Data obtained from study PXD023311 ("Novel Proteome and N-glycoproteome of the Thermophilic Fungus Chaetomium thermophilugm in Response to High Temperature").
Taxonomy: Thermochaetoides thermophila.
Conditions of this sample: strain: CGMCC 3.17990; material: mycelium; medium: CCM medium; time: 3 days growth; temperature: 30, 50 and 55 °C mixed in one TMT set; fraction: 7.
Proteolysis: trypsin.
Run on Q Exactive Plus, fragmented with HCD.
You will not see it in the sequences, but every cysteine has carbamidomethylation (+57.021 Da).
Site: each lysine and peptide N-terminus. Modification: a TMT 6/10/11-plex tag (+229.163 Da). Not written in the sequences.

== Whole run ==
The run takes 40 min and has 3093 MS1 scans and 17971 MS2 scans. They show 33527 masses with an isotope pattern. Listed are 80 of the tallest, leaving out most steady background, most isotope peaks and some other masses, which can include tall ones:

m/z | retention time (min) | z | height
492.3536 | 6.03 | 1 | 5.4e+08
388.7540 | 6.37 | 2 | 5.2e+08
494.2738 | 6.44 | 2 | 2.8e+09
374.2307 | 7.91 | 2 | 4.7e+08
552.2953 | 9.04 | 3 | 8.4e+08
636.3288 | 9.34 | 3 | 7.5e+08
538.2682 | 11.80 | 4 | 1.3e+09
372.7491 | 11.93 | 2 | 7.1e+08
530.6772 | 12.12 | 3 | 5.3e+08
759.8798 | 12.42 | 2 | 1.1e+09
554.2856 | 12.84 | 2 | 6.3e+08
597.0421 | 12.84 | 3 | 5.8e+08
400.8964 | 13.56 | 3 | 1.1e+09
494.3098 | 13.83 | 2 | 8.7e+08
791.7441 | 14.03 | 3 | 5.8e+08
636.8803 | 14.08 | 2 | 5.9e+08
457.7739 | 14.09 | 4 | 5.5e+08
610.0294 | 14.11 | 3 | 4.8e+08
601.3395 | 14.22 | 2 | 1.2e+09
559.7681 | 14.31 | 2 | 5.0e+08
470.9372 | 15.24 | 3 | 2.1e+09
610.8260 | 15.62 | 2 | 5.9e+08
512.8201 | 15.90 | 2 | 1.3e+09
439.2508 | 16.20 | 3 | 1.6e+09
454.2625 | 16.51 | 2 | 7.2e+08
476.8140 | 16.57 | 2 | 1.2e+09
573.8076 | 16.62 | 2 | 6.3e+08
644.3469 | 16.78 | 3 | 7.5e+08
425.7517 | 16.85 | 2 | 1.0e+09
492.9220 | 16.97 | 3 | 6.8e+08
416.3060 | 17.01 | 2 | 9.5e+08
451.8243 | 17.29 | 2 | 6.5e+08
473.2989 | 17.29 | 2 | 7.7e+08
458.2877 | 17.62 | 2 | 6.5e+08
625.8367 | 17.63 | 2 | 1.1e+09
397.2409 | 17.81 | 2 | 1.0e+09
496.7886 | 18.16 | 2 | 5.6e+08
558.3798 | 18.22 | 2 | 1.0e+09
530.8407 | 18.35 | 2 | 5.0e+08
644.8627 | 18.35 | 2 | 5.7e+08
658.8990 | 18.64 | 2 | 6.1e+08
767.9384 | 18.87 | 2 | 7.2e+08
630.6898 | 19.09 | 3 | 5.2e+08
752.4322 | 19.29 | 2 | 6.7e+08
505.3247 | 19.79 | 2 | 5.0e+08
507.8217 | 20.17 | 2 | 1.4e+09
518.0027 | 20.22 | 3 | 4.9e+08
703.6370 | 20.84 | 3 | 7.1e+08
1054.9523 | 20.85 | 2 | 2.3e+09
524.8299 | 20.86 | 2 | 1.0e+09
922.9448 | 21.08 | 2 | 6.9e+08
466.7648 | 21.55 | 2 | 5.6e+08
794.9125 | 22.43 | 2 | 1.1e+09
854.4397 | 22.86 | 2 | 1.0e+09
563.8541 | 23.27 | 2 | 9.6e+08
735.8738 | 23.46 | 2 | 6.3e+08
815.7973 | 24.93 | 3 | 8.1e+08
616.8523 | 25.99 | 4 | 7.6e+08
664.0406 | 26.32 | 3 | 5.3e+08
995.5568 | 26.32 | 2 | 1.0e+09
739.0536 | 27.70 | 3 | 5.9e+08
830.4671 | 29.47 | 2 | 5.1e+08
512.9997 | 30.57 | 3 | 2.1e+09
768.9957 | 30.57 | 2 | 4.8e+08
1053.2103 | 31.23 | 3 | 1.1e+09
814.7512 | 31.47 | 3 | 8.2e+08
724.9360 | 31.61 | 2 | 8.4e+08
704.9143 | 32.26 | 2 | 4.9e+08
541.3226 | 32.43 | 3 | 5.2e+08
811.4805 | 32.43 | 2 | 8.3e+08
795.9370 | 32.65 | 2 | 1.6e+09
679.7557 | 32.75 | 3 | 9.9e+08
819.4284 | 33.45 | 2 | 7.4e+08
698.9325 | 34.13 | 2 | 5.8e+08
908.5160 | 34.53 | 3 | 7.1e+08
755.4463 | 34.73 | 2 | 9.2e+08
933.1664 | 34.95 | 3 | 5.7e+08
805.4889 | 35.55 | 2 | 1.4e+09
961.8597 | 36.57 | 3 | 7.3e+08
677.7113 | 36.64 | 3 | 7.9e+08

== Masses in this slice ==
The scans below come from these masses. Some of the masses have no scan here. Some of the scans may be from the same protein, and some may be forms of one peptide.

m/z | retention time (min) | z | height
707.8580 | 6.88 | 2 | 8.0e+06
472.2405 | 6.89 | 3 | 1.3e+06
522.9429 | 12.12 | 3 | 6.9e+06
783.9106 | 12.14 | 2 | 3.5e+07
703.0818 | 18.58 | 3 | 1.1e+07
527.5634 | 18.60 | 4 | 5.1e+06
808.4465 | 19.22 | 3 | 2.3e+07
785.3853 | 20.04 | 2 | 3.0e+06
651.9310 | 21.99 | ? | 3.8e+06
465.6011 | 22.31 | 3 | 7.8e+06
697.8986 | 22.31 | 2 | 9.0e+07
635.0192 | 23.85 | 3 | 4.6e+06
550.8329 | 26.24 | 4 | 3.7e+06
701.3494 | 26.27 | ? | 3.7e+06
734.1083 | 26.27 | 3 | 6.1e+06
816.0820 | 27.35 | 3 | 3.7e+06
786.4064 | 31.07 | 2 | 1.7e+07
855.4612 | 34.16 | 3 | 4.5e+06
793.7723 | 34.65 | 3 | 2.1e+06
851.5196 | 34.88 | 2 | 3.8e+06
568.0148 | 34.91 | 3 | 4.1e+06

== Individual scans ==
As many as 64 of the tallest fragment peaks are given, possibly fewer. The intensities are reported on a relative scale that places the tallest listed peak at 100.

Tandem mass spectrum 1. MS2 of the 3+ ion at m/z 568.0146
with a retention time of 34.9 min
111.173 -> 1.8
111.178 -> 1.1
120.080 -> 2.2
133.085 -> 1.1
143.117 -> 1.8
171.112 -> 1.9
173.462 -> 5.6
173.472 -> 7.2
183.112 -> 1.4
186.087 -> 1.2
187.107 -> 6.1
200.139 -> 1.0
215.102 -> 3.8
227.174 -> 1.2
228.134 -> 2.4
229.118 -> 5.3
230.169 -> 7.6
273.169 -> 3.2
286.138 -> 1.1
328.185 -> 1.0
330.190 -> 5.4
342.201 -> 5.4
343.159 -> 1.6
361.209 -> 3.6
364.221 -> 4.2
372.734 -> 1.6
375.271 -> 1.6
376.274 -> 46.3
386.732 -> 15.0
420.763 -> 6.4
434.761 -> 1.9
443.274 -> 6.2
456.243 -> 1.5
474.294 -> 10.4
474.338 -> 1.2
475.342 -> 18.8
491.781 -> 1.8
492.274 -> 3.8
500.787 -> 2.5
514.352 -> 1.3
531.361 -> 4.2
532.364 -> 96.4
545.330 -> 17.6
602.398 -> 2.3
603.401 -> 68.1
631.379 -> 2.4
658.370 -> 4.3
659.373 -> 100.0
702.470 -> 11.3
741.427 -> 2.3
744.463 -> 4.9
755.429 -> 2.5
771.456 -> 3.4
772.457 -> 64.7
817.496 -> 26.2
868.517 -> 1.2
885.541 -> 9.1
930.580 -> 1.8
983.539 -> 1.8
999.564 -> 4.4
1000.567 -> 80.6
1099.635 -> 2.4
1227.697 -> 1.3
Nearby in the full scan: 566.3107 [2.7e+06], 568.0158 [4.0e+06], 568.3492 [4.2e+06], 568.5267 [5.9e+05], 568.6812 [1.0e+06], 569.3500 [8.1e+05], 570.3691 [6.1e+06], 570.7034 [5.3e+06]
Assignments:
376.27 y1
475.34 y2
532.36 y3
603.40 y4
702.47 y5
817.50 y6
930.58 y7
361.21 b1
474.29 b2
545.33 b3
659.37 b4
772.46 b5
885.54 b6
1000.57 b7
1099.64 b8
1227.70 b10
514.35 y3-H2O
755.43 b5-NH3
868.52 b6-NH3
983.54 b7-NH3
631.38 a4
744.46 a5
143.12 internal-VA-CO
171.11 internal-VA
186.09 internal-AN
187.11 internal-DV-CO
200.14 internal-NL-CO
215.10 internal-DV
227.17 internal-LL
228.13 internal-NL
229.12 internal-LD
286.14 internal-DVA
328.19 internal-LDV
342.20 internal-LLD
343.16 internal-DVAG
456.24 internal-NLLD
230.17 intact tag
Interpretation: MLANLLDVAGVK
Posterior probability: 99%

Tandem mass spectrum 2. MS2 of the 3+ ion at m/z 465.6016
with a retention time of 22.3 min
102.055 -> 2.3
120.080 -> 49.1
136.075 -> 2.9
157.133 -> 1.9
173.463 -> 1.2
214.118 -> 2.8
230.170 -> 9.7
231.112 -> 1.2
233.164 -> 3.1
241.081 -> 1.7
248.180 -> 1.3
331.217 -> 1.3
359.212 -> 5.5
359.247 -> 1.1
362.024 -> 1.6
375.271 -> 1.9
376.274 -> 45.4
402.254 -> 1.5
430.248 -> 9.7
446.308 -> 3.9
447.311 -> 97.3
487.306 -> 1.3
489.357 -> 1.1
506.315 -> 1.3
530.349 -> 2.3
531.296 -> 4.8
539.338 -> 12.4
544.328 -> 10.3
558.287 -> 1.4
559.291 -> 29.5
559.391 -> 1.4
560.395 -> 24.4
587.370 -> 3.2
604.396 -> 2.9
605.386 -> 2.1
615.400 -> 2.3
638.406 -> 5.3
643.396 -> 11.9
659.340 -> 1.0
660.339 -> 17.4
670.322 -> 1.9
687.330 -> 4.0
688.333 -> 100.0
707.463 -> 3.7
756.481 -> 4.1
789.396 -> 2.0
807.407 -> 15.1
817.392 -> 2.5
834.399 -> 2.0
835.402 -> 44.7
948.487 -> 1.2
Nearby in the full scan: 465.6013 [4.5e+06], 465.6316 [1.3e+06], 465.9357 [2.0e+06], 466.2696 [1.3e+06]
Assignments:
376.27 y1
447.31 y2
560.40 y3
707.46 y4
359.21 b1
430.25 b2
559.29 b3
688.33 b4
835.40 b5
948.49 b6
359.25 y1-NH3
670.32 b4-H2O
817.39 b5-H2O
331.22 a1
402.25 a2
531.30 a3
660.34 a4
807.41 a5
102.06 imm. E
120.08 imm. F
230.17 intact tag
Interpretation: EAEEFLAK
Posterior probability: 99%

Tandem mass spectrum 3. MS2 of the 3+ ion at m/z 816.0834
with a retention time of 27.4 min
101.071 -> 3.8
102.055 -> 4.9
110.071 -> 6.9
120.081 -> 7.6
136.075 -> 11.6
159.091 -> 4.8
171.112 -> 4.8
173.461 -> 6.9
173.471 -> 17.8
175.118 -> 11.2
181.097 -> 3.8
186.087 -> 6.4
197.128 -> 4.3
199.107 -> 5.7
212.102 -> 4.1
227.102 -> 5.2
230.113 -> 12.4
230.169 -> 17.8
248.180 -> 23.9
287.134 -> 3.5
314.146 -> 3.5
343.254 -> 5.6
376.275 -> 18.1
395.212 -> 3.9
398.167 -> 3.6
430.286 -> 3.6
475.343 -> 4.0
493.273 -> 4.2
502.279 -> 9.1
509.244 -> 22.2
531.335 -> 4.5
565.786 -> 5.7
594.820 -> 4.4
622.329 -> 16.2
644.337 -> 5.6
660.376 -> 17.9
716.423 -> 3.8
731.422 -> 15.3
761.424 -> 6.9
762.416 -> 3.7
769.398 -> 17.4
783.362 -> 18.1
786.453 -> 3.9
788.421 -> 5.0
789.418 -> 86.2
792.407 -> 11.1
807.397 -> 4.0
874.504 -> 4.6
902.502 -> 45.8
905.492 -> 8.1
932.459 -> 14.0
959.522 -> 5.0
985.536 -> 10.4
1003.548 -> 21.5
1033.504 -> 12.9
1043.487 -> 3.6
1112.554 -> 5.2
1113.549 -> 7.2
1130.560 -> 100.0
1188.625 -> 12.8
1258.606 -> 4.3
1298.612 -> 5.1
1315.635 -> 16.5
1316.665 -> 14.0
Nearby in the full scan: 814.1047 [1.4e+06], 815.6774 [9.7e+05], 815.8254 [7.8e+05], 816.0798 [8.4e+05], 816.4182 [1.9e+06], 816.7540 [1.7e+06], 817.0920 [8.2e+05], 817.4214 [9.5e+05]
Assignments:
175.12 y1
509.24 y4
622.33 y5
769.40 y6
932.46 y7
1033.50 y8
1130.56 y9
565.79 y9²⁺
1258.61 y10
1315.64 y11
343.25 b1
430.29 b2
531.34 b3
660.38 b4
789.42 b5
902.50 b6
1003.55 b7
1188.63 b9
1112.55 y9-H2O
1298.61 y11-NH3
1043.49 y18-H2O²⁺
985.54 b7-H2O
761.42 a5
874.50 a6
171.11 internal-IG
181.10 internal-PT-H2O
186.09 internal-QG
199.11 internal-PT
212.10 internal-TQ-H2O
230.11 internal-TQ
287.13 internal-TQG
314.15 internal-QGQ
101.07 imm. Q
102.06 imm. E
120.08 imm. F
136.08 imm. Y
230.17 intact tag
1113.55 y9-H2O+i
Interpretation: LSTEEITQGQPTYFIGYNR
Posterior probability: 99%

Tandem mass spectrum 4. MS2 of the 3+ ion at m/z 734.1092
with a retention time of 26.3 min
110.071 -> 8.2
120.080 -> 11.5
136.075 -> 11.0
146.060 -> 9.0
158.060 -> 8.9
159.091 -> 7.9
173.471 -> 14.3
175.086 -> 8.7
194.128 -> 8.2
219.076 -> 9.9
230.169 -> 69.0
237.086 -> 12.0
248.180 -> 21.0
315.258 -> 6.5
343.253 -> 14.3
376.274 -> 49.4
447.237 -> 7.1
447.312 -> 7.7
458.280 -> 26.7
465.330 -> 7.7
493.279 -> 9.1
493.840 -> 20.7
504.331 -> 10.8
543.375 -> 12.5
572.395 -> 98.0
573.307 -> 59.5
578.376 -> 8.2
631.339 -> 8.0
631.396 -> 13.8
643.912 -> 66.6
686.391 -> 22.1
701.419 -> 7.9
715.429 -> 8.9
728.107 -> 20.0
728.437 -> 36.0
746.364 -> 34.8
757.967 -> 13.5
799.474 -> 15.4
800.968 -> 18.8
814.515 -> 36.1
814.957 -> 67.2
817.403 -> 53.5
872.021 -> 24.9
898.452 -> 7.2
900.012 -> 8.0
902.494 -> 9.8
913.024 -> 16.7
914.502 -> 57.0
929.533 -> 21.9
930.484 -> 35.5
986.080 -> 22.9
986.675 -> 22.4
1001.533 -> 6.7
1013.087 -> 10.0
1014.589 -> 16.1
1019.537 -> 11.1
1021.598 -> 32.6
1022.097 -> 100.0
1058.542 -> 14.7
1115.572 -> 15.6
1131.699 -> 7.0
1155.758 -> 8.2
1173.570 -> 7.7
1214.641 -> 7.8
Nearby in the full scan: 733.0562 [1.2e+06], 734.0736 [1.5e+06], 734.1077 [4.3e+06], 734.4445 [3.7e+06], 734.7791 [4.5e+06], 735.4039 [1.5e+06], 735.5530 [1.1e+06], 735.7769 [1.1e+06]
Assignments:
376.27 y1
572.40 y3
465.33 y4²⁺
986.68 y5
493.84 y5²⁺
543.38 y6²⁺
643.91 y8²⁺
701.42 y9²⁺
757.97 y10²⁺
814.52 y11²⁺
872.02 y12²⁺
929.53 y13²⁺
343.25 b1
458.28 b2
573.31 b3
686.39 b4
799.47 b5
914.50 b6
1001.53 b7
1115.57 b8
1214.64 b9
814.96 b11²⁺
913.02 b13²⁺
315.26 a1
728.11 parent-H2O³⁺
728.44 parent-NH3³⁺
230.17 intact tag
Interpretation: LDDILDSNVGKPVK
Posterior probability: 99%

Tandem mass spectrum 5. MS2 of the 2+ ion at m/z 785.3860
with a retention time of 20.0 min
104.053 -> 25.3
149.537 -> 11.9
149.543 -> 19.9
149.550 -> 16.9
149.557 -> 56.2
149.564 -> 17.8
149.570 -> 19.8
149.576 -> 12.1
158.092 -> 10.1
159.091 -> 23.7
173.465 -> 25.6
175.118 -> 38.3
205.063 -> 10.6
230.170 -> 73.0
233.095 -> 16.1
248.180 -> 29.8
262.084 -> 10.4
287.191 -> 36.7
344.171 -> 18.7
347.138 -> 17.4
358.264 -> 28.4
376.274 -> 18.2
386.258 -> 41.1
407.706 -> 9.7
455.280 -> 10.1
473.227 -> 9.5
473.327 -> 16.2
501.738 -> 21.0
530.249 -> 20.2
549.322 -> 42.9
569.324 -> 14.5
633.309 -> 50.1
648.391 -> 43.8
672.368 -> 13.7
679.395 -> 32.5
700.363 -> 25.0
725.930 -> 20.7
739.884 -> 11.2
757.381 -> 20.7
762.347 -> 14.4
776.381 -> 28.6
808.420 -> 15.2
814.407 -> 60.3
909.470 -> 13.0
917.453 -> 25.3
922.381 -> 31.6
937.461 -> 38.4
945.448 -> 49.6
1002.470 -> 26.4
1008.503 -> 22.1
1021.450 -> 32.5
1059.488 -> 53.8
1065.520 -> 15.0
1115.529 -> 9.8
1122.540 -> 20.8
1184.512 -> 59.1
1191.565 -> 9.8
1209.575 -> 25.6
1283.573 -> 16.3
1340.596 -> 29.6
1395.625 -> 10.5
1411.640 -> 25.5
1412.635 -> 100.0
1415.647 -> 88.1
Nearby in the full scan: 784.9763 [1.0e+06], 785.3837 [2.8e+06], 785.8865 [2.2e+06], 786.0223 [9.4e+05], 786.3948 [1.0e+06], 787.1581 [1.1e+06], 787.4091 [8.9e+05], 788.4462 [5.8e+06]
Assignments:
175.12 y1
633.31 y6
762.35 y7
922.38 y8
1021.45 y9
1184.51 y10
1283.57 y11
287.19 b1
386.26 b2
549.32 b3
648.39 b4
808.42 b5
937.46 b6
1008.50 b7
1065.52 b8
1122.54 b9
1209.58 b10
158.09 y1-NH3
344.17 y2-NH3
1191.57 b10-H2O
358.26 a2
909.47 a6
776.38 parent-H2O²⁺
159.09 imm. W
230.17 intact tag
Interpretation: GVYVCEAGGSWR
Posterior probability: 99%

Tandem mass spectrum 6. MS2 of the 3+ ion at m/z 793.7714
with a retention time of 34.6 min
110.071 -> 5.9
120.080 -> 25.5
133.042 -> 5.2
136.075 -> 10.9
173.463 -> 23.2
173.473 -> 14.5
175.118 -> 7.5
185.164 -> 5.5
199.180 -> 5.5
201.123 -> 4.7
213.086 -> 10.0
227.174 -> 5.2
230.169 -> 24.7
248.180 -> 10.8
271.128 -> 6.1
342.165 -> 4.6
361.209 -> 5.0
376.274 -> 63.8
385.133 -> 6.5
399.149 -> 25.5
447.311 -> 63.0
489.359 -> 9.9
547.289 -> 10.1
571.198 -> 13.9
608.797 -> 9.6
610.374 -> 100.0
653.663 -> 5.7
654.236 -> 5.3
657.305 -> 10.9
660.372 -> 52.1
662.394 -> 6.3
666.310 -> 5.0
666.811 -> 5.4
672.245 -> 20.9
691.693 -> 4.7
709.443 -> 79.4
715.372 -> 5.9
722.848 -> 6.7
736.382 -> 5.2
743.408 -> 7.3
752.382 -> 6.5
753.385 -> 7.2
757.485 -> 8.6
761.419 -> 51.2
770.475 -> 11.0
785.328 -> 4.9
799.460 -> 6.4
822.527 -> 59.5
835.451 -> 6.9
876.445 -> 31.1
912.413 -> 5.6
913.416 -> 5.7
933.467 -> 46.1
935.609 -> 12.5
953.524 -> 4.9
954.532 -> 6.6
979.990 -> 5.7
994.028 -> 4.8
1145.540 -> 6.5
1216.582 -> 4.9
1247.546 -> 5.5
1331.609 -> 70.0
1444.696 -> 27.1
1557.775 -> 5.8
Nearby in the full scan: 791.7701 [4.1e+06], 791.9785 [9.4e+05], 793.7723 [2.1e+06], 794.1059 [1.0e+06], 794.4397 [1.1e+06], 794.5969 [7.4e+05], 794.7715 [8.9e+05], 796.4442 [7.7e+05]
Assignments: none made
Interpretation: no reliable match

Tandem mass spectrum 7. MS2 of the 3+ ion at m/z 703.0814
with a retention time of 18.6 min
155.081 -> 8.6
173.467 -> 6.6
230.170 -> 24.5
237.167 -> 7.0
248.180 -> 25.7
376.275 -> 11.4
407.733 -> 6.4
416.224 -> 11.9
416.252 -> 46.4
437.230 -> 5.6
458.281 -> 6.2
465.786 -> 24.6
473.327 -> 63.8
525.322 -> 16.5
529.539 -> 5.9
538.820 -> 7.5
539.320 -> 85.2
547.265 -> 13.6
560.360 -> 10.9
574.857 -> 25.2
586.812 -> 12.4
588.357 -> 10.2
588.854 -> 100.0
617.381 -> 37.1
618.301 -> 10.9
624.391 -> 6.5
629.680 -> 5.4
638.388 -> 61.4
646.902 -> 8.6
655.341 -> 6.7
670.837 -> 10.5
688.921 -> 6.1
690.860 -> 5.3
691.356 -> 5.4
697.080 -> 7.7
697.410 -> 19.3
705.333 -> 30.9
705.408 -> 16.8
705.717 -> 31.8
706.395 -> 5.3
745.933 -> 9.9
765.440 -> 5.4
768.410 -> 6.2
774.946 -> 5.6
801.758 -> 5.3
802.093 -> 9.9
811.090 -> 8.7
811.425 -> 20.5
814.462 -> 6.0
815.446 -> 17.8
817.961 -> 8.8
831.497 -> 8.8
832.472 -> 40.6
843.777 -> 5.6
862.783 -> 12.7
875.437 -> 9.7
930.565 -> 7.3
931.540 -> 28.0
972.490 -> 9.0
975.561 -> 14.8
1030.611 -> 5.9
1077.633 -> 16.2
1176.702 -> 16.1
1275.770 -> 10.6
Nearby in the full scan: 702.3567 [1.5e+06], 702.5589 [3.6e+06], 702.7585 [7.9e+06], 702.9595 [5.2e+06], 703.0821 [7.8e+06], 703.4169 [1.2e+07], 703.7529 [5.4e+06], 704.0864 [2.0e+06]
Assignments:
376.28 y1
473.33 y2
237.17 y2²⁺
560.36 y3
617.38 y4
832.47 y6
931.54 y7
1030.61 y8
831.50 b3
416.25 b3²⁺
930.57 b4
465.79 b4²⁺
1077.63 b5
539.32 b5²⁺
1176.70 b6
588.85 b6²⁺
1275.77 b7
638.39 b7²⁺
745.93 b9²⁺
817.96 b11²⁺
815.45 y6-NH3
765.44 b10-H2O²⁺
697.08 parent-H2O³⁺
697.41 parent-NH3³⁺
230.17 intact tag
Interpretation: EKDVFVVQSGSPK
Posterior probability: 98%

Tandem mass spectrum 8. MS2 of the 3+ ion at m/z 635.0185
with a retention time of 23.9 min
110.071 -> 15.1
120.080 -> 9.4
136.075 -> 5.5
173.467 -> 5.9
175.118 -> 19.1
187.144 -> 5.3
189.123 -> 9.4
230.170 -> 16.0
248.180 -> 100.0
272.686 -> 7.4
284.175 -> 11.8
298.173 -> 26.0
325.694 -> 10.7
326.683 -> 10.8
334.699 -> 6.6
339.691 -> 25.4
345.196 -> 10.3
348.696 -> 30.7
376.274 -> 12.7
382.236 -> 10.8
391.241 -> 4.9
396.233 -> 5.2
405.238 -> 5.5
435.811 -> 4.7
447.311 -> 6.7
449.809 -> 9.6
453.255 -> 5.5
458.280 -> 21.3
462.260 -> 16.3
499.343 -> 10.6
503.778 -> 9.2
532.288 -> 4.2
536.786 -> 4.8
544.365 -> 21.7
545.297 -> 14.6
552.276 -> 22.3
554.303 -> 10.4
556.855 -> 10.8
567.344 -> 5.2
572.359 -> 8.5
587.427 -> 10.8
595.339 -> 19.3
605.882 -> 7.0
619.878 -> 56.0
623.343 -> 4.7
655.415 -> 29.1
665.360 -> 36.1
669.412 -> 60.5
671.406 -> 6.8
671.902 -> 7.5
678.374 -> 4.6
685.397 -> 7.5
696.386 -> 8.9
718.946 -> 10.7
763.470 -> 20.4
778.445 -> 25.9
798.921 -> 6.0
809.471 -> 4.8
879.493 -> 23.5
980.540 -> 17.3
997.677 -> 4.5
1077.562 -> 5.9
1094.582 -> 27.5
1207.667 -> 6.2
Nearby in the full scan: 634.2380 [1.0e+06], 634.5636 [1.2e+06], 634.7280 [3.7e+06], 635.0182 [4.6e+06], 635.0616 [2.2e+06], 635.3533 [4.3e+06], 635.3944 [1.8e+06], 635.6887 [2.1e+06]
Assignments:
175.12 y1
552.28 y4
665.36 y5
778.45 y6
879.49 y7
980.54 y8
1094.58 y9
1207.67 y10
345.20 b1
458.28 b2
595.34 b3
298.17 b3²⁺
696.39 b4
348.70 b4²⁺
809.47 b5
405.24 b5²⁺
462.26 b6²⁺
1077.56 y9-NH3
678.37 b4-H2O
339.69 b4-H2O²⁺
396.23 b5-H2O²⁺
453.26 b6-H2O²⁺
503.78 b7-H2O²⁺
554.30 b8-H2O²⁺
567.34 a3
110.07 imm. H
136.08 imm. Y
230.17 intact tag
Interpretation: DLHTLNTTIIYVDR
Posterior probability: 99%

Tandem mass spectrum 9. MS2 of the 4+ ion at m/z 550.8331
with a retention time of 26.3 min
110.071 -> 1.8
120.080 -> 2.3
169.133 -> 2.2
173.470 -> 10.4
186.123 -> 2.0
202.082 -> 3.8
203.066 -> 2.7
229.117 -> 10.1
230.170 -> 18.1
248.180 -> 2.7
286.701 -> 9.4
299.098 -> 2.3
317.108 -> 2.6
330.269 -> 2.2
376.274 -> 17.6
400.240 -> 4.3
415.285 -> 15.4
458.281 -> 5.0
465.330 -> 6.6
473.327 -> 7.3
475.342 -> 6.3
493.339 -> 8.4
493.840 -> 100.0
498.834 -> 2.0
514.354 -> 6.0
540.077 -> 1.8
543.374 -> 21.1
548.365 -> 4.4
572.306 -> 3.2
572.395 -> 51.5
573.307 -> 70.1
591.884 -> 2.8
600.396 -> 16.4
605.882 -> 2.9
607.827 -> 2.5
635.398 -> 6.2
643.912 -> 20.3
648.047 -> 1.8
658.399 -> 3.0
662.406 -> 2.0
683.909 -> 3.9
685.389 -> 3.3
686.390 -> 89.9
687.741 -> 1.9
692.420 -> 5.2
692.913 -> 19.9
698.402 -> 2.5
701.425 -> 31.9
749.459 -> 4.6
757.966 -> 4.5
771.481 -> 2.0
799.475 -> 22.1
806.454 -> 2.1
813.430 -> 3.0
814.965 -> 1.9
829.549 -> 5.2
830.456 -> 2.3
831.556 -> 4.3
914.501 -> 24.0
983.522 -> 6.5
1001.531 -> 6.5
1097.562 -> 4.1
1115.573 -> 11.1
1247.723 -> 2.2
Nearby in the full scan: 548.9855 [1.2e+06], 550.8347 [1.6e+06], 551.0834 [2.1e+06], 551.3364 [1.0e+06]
The same neutral mass as scan 4, at another charge and at about the same time. The peaks in common include scan 4's y1, y3, y4²⁺, y5²⁺, y6²⁺, y8²⁺, y9²⁺ and y10²⁺.
Assignments:
376.27 y1
475.34 y2
572.40 y3
286.70 y3²⁺
465.33 y4²⁺
493.84 y5²⁺
543.37 y6²⁺
600.40 y7²⁺
643.91 y8²⁺
701.43 y9²⁺
757.97 y10²⁺
458.28 b2
573.31 b3
686.39 b4
799.48 b5
914.50 b6
1001.53 b7
1115.57 b8
814.97 b11²⁺
591.88 y7-NH3²⁺
635.40 y8-NH3²⁺
692.42 y9-H2O²⁺
692.91 y9-NH3²⁺
749.46 y10-NH3²⁺
983.52 b7-H2O
1097.56 b8-H2O
806.45 b11-NH3²⁺
658.40 a4
771.48 a5
202.08 internal-SN
203.07 internal-DS
229.12 internal-DI
299.10 internal-DSN-H2O
317.11 internal-DSN
415.29 internal-GK
514.35 internal-VGK
230.17 intact tag
Interpretation: LDDILDSNVGKPVK
Posterior probability: 99%

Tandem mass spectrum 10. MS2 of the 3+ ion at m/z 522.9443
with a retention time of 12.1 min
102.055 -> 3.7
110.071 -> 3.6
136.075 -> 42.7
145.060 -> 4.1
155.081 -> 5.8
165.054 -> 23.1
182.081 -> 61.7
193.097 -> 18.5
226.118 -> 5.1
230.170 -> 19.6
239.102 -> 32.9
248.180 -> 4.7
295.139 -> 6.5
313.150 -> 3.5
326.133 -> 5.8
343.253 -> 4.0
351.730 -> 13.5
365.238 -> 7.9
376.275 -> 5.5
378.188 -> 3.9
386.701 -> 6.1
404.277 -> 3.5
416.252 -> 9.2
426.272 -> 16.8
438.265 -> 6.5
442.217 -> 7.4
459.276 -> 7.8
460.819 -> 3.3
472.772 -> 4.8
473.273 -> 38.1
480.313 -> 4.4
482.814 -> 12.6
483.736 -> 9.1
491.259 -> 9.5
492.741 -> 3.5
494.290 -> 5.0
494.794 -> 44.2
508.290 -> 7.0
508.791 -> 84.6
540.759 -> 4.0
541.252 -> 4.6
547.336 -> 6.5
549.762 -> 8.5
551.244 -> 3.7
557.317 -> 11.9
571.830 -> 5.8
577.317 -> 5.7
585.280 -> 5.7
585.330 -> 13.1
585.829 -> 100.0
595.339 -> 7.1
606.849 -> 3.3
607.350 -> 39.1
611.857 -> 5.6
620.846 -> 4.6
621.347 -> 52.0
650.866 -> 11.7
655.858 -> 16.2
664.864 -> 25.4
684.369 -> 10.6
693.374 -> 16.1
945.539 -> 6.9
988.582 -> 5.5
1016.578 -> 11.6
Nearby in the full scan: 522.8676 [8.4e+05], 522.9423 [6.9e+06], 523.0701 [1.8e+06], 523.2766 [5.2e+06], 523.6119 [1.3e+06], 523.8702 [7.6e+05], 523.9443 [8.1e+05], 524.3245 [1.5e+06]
Assignments:
182.08 y1
239.10 y2
326.13 y3
551.24 y6
351.73 b2²⁺
416.25 b3²⁺
945.54 b4
473.27 b4²⁺
1016.58 b5
508.79 b5²⁺
557.32 b6²⁺
585.83 b7²⁺
621.35 b8²⁺
664.86 b9²⁺
693.37 b10²⁺
577.32 b7-NH3²⁺
655.86 b9-H2O²⁺
684.37 b10-H2O²⁺
988.58 a5
145.06 internal-SG
155.08 internal-PG
226.12 internal-APG
313.15 internal-PGAS
102.06 imm. E
136.08 imm. Y
230.17 intact tag
Interpretation: KDENAPGASGY
Posterior probability: 99%

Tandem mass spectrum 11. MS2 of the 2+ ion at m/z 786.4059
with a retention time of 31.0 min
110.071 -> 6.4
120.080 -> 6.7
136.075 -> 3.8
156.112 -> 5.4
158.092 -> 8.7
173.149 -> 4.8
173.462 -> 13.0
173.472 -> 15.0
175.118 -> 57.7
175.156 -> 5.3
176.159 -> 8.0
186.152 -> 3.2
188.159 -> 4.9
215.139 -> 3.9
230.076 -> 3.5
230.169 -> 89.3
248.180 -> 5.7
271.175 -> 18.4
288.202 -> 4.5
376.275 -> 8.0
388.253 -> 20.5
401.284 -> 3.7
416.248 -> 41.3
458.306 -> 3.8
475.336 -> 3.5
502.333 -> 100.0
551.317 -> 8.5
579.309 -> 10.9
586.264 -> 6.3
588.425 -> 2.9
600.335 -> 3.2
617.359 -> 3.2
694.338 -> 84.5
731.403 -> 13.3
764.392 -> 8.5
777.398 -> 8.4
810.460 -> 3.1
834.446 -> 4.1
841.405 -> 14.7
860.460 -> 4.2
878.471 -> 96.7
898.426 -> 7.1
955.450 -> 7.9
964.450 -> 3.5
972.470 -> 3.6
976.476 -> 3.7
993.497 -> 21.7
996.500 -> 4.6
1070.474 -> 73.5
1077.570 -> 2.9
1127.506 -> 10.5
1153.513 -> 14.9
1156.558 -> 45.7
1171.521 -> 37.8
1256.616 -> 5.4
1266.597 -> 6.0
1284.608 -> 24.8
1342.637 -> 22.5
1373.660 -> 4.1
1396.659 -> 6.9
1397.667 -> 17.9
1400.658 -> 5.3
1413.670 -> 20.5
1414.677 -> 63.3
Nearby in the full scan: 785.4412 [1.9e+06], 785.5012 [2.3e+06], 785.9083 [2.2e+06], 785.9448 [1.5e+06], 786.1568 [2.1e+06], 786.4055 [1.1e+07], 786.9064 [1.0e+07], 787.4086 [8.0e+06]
Assignments:
175.12 y1
288.20 y2
401.28 y3
502.33 y4
617.36 y5
731.40 y7
878.47 y8
993.50 y9
1156.56 y10
416.25 b1
579.31 b2
694.34 b3
841.41 b4
898.43 b5
955.45 b6
1070.47 b7
1171.52 b8
1284.61 b9
158.09 y1-NH3
271.18 y2-NH3
600.34 y5-NH3
860.46 y8-H2O
976.48 y9-NH3
1153.51 b8-H2O
1266.60 b9-H2O
388.25 a1
551.32 a2
1256.62 a9
777.40 parent-H2O²⁺
215.14 internal-TI
230.08 internal-GGD
120.08 imm. F
136.08 imm. Y
230.17 intact tag
Interpretation: WYDFGGDTIIR
Posterior probability: 99%

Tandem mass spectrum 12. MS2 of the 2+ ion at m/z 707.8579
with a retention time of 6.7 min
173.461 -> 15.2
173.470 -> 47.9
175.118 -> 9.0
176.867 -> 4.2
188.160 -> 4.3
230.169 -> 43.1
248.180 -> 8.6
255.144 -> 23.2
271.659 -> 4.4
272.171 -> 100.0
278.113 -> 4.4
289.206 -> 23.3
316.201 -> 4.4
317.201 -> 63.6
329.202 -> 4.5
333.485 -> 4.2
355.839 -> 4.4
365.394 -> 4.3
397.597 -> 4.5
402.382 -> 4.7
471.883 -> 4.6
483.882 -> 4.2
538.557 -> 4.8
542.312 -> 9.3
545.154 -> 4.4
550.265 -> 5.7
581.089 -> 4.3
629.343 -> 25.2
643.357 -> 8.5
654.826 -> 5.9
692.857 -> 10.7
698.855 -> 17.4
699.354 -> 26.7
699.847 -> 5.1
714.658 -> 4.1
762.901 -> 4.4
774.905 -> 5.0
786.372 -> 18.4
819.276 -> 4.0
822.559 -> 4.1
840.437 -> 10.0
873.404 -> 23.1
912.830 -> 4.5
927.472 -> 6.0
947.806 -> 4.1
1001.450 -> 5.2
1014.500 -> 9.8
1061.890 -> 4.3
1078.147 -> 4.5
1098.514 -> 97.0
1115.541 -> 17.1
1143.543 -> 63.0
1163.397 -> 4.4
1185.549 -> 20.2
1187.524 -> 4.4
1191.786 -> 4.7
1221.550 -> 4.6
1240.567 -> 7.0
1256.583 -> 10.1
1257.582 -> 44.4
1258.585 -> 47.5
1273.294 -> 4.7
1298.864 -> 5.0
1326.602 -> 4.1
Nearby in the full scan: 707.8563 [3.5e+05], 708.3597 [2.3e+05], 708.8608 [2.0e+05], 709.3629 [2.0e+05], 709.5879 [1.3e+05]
Assignments:
175.12 y1
272.17 y2
786.37 y7
873.40 y8
1098.51 y10
317.20 b1
542.31 b3
629.34 b4
840.44 b6
927.47 b7
1014.50 b8
1143.54 b9
255.14 y2-NH3
289.21 a1
1115.54 a9
698.86 parent-H2O²⁺
230.17 intact tag
699.35 parent-H2O²⁺+i
Interpretation: SPQSPNSSEPR
Posterior probability: 99%

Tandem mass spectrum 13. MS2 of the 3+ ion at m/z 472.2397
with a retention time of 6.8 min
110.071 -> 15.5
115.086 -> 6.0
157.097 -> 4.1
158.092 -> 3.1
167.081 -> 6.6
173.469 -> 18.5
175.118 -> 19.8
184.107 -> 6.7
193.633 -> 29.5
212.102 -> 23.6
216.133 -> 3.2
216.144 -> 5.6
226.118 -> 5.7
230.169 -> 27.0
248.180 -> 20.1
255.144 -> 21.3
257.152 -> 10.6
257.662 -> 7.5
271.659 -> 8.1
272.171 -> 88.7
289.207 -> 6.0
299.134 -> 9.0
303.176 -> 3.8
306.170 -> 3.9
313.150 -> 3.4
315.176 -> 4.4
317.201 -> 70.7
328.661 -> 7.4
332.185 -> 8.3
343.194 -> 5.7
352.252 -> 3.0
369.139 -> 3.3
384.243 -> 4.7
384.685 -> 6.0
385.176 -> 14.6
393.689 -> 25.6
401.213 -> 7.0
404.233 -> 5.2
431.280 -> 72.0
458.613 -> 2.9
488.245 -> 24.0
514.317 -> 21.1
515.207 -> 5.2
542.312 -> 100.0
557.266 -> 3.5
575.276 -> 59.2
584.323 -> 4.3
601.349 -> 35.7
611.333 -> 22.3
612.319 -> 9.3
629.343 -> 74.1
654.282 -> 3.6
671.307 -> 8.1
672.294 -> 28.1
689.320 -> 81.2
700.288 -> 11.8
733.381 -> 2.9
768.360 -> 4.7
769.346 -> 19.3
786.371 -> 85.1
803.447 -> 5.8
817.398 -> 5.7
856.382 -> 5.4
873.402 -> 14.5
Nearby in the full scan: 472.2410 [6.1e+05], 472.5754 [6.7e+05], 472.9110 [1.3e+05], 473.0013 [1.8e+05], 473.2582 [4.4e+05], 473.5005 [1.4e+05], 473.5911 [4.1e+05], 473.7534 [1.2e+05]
The same neutral mass as scan 12, at another charge and at about the same time. The peaks in common include scan 12's b1, b3, b4, y1, y2, y7 and y8.
Assignments:
175.12 y1
272.17 y2
401.21 y3
488.25 y4
575.28 y5
689.32 y6
786.37 y7
393.69 y7²⁺
873.40 y8
317.20 b1
542.31 b3
629.34 b4
158.09 y1-NH3
255.14 y2-NH3
557.27 y5-H2O
671.31 y6-H2O
672.29 y6-NH3
768.36 y7-H2O
769.35 y7-NH3
384.69 y7-H2O²⁺
385.18 y7-NH3²⁺
856.38 y8-NH3
611.33 b4-H2O
612.32 b4-NH3
289.21 a1
514.32 a3
601.35 a4
184.11 internal-PN-CO
212.10 internal-PN
226.12 internal-PQ
299.13 internal-SPN
313.15 internal-PQS
515.21 internal-PNSSE
230.17 intact tag
Interpretation: SPQSPNSSEPR
Posterior probability: 99%

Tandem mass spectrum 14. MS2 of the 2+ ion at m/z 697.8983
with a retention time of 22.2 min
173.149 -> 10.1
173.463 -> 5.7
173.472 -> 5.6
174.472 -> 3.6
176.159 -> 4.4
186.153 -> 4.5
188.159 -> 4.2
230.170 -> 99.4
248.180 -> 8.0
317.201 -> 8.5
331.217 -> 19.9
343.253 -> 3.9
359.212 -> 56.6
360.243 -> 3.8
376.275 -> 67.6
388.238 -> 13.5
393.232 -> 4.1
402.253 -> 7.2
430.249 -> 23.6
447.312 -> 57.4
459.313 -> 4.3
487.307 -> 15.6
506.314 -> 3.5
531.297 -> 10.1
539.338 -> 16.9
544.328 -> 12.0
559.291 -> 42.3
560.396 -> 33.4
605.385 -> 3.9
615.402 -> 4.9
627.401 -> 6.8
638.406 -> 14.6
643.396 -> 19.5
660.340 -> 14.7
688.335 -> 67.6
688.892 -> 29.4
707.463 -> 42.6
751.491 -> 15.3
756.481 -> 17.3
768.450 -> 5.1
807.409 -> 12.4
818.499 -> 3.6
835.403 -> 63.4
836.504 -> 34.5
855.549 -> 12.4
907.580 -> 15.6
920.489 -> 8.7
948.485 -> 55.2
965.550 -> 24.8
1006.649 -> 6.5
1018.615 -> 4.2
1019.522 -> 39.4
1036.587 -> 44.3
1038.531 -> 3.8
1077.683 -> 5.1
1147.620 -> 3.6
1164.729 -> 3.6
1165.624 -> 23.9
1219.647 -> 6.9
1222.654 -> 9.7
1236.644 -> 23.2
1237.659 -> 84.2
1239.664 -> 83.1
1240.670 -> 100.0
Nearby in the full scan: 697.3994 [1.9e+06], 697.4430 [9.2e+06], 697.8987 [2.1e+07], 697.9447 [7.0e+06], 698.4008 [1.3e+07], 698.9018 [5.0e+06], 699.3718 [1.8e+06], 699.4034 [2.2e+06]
Same neutral mass as scan 2, at another charge and at about the same time. Recurring here: scan 2's b3, b4, b5, b6, y1, y2, y3 and y4.
Assignments:
376.28 y1
447.31 y2
560.40 y3
707.46 y4
836.50 y5
965.55 y6
1036.59 y7
359.21 b1
430.25 b2
559.29 b3
688.34 b4
835.40 b5
948.49 b6
1019.52 b7
818.50 y5-H2O
331.22 a1
402.25 a2
531.30 a3
660.34 a4
807.41 a5
920.49 a6
688.89 parent-H2O²⁺
230.17 intact tag
Interpretation: EAEEFLAK
Posterior probability: 99%
Likely interfering peptide: SAVGVIVYK/2 at m/z 697.44, with b2 388.24, b3 487.31, y2 539.34, b4 544.33, y3 638.41, b5 643.40, y4 751.49, b6 756.48, b7 855.55, y6 907.58, y7 1006.65, b8 1018.62, y8 1077.68

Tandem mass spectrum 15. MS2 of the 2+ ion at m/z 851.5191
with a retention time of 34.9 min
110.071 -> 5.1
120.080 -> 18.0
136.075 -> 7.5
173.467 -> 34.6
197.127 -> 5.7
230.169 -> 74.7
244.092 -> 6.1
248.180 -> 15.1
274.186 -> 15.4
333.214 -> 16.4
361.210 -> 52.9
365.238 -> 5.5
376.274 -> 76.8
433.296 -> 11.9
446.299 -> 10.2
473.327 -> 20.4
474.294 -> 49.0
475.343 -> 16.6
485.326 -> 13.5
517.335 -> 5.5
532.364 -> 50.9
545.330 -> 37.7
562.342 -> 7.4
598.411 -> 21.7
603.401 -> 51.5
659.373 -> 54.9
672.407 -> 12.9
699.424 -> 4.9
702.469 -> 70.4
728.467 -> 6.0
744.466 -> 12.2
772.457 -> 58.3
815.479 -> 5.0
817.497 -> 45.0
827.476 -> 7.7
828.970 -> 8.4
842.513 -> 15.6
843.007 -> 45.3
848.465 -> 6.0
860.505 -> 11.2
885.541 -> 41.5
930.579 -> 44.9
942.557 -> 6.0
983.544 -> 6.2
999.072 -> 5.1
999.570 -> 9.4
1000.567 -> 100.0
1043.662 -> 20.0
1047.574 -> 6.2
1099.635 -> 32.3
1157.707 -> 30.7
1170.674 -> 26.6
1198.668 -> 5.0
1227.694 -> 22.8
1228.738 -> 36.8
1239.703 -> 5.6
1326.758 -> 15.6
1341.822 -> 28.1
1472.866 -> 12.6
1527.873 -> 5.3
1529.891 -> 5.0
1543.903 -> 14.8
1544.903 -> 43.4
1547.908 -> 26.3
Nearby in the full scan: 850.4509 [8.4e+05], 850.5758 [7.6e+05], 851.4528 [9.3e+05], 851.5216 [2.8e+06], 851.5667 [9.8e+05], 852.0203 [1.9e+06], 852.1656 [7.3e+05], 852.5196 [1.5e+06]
The same neutral mass as scan 1, at another charge and at about the same time. Shared peaks include scan 1's b10, y1, y2, y3, y4, y5, y6 and y7.
Assignments:
376.27 y1
475.34 y2
532.36 y3
603.40 y4
702.47 y5
817.50 y6
930.58 y7
1043.66 y8
1157.71 y9
1228.74 y10
1341.82 y11
361.21 b1
474.29 b2
545.33 b3
659.37 b4
772.46 b5
885.54 b6
1000.57 b7
1099.64 b8
1170.67 b9
1227.69 b10
1326.76 b11
983.54 b7-NH3
333.21 a1
446.30 a2
517.34 a3
744.47 a5
842.51 parent-H2O²⁺
843.01 parent-NH3²⁺
230.17 intact tag
Interpretation: MLANLLDVAGVK
Posterior probability: 99%

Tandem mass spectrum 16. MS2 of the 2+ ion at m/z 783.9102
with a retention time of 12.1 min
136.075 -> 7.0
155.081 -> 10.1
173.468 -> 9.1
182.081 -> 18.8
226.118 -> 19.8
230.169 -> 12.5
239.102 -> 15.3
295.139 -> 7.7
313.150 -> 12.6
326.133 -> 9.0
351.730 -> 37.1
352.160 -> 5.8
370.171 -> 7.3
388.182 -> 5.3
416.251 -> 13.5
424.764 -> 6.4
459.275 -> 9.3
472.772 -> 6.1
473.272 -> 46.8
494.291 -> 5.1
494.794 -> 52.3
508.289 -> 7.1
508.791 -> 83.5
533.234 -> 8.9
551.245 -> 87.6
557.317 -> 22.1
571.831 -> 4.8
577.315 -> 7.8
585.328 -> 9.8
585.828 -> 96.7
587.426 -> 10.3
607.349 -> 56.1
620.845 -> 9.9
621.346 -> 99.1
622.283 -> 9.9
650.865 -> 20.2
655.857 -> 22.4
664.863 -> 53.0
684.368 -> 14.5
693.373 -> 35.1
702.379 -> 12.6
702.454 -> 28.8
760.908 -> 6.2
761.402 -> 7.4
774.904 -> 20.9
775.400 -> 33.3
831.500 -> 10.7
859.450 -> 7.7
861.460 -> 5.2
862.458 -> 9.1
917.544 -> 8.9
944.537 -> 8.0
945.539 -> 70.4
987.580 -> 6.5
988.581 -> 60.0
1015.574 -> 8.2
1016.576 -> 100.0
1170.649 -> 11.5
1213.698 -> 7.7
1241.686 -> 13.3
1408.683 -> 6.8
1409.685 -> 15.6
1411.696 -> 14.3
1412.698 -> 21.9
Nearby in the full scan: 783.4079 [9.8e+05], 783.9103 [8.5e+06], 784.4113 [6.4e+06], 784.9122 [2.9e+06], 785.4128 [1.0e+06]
The same neutral mass as scan 10, in a different charge state and at about the same time. Shared peaks include that scan's b7²⁺, b8²⁺, b9²⁺, b10²⁺, y1, y2, y3 and y6.
Assignments:
182.08 y1
239.10 y2
326.13 y3
551.25 y6
622.28 y7
587.43 b1
702.45 b2
831.50 b3
945.54 b4
1016.58 b5
508.79 b5²⁺
557.32 b6²⁺
1170.65 b7
585.83 b7²⁺
1241.69 b8
621.35 b8²⁺
664.86 b9²⁺
693.37 b10²⁺
533.23 y6-H2O
577.32 b7-NH3²⁺
655.86 b9-H2O²⁺
684.37 b10-H2O²⁺
917.54 a4
988.58 a5
1213.70 a8
774.90 parent-H2O²⁺
775.40 parent-NH3²⁺
155.08 internal-PG
226.12 internal-APG
313.15 internal-PGAS
370.17 internal-PGASG
136.08 imm. Y
230.17 intact tag
Interpretation: KDENAPGASGY
Posterior probability: 99%

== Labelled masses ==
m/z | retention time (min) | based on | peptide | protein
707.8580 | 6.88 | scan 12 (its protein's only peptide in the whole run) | SPQSPNSSEPR | Thiosulfate sulfurtransferase-like protein (G0SAW7) (rests on one peptide)
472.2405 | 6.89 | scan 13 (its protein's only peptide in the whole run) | SPQSPNSSEPR | Thiosulfate sulfurtransferase-like protein (G0SAW7) (rests on one peptide)
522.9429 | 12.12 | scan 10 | KDENAPGASGY | Clathrin light chain (G0SGW5)
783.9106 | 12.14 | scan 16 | KDENAPGASGY | Clathrin light chain (G0SGW5)
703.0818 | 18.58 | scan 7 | EKDVFVVQSGSPK | Ribose-phosphate pyrophosphokinase 1 (G0S554)
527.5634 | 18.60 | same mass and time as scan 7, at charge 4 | EKDVFVVQSGSPK | Ribose-phosphate pyrophosphokinase 1 (G0S554)
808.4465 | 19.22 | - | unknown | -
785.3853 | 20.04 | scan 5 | GVYVCEAGGSWR | Pro-apoptotic serine protease NMA111 (G0S3Y1)
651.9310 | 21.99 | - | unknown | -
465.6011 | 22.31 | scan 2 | EAEEFLAK | Clathrin light chain (G0SGW5)
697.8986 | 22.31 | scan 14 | EAEEFLAK | Clathrin light chain (G0SGW5)
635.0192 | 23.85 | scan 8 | DLHTLNTTIIYVDR | Pro-apoptotic serine protease NMA111 (G0S3Y1)
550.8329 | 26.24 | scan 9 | LDDILDSNVGKPVK | Pro-apoptotic serine protease NMA111 (G0S3Y1)
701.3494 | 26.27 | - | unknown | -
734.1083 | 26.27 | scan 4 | LDDILDSNVGKPVK | Pro-apoptotic serine protease NMA111 (G0S3Y1)
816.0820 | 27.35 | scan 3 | LSTEEITQGQPTYFIGYNR | Pro-apoptotic serine protease NMA111 (G0S3Y1)
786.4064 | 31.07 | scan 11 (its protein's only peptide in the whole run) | WYDFGGDTIIR | L-type lectin-like domain-containing protein (G0S517) (rests on one peptide)
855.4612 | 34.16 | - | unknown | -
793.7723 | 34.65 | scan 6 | unknown | -
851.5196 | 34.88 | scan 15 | MLANLLDVAGVK | Ribose-phosphate pyrophosphokinase 1 (G0S554)
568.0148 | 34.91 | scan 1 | MLANLLDVAGVK | Ribose-phosphate pyrophosphokinase 1 (G0S554)

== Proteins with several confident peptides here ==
- Scans 1, 7 and 15: 2 peptides of Ribose-phosphate pyrophosphokinase 1 (CTHT_0032280, G0S554, Chaetomium thermophilum). These scans cover residues 50-62 and 111-122 of its 513 residues.
- Scans 2, 10, 14 and 16: 2 peptides of Clathrin light chain (CTHT_0067810, G0SGW5, Chaetomium thermophilum). These scans cover residues 179-186 and 232-242 of its 242 residues.
- Scans 3, 4, 5, 8 and 9: 4 peptides of Pro-apoptotic serine protease NMA111 (CTHT_0039280, G0S3Y1, Chaetomium thermophilum). These scans cover residues 364-377, 429-440, 486-499 and 645-663 of its 1033 residues.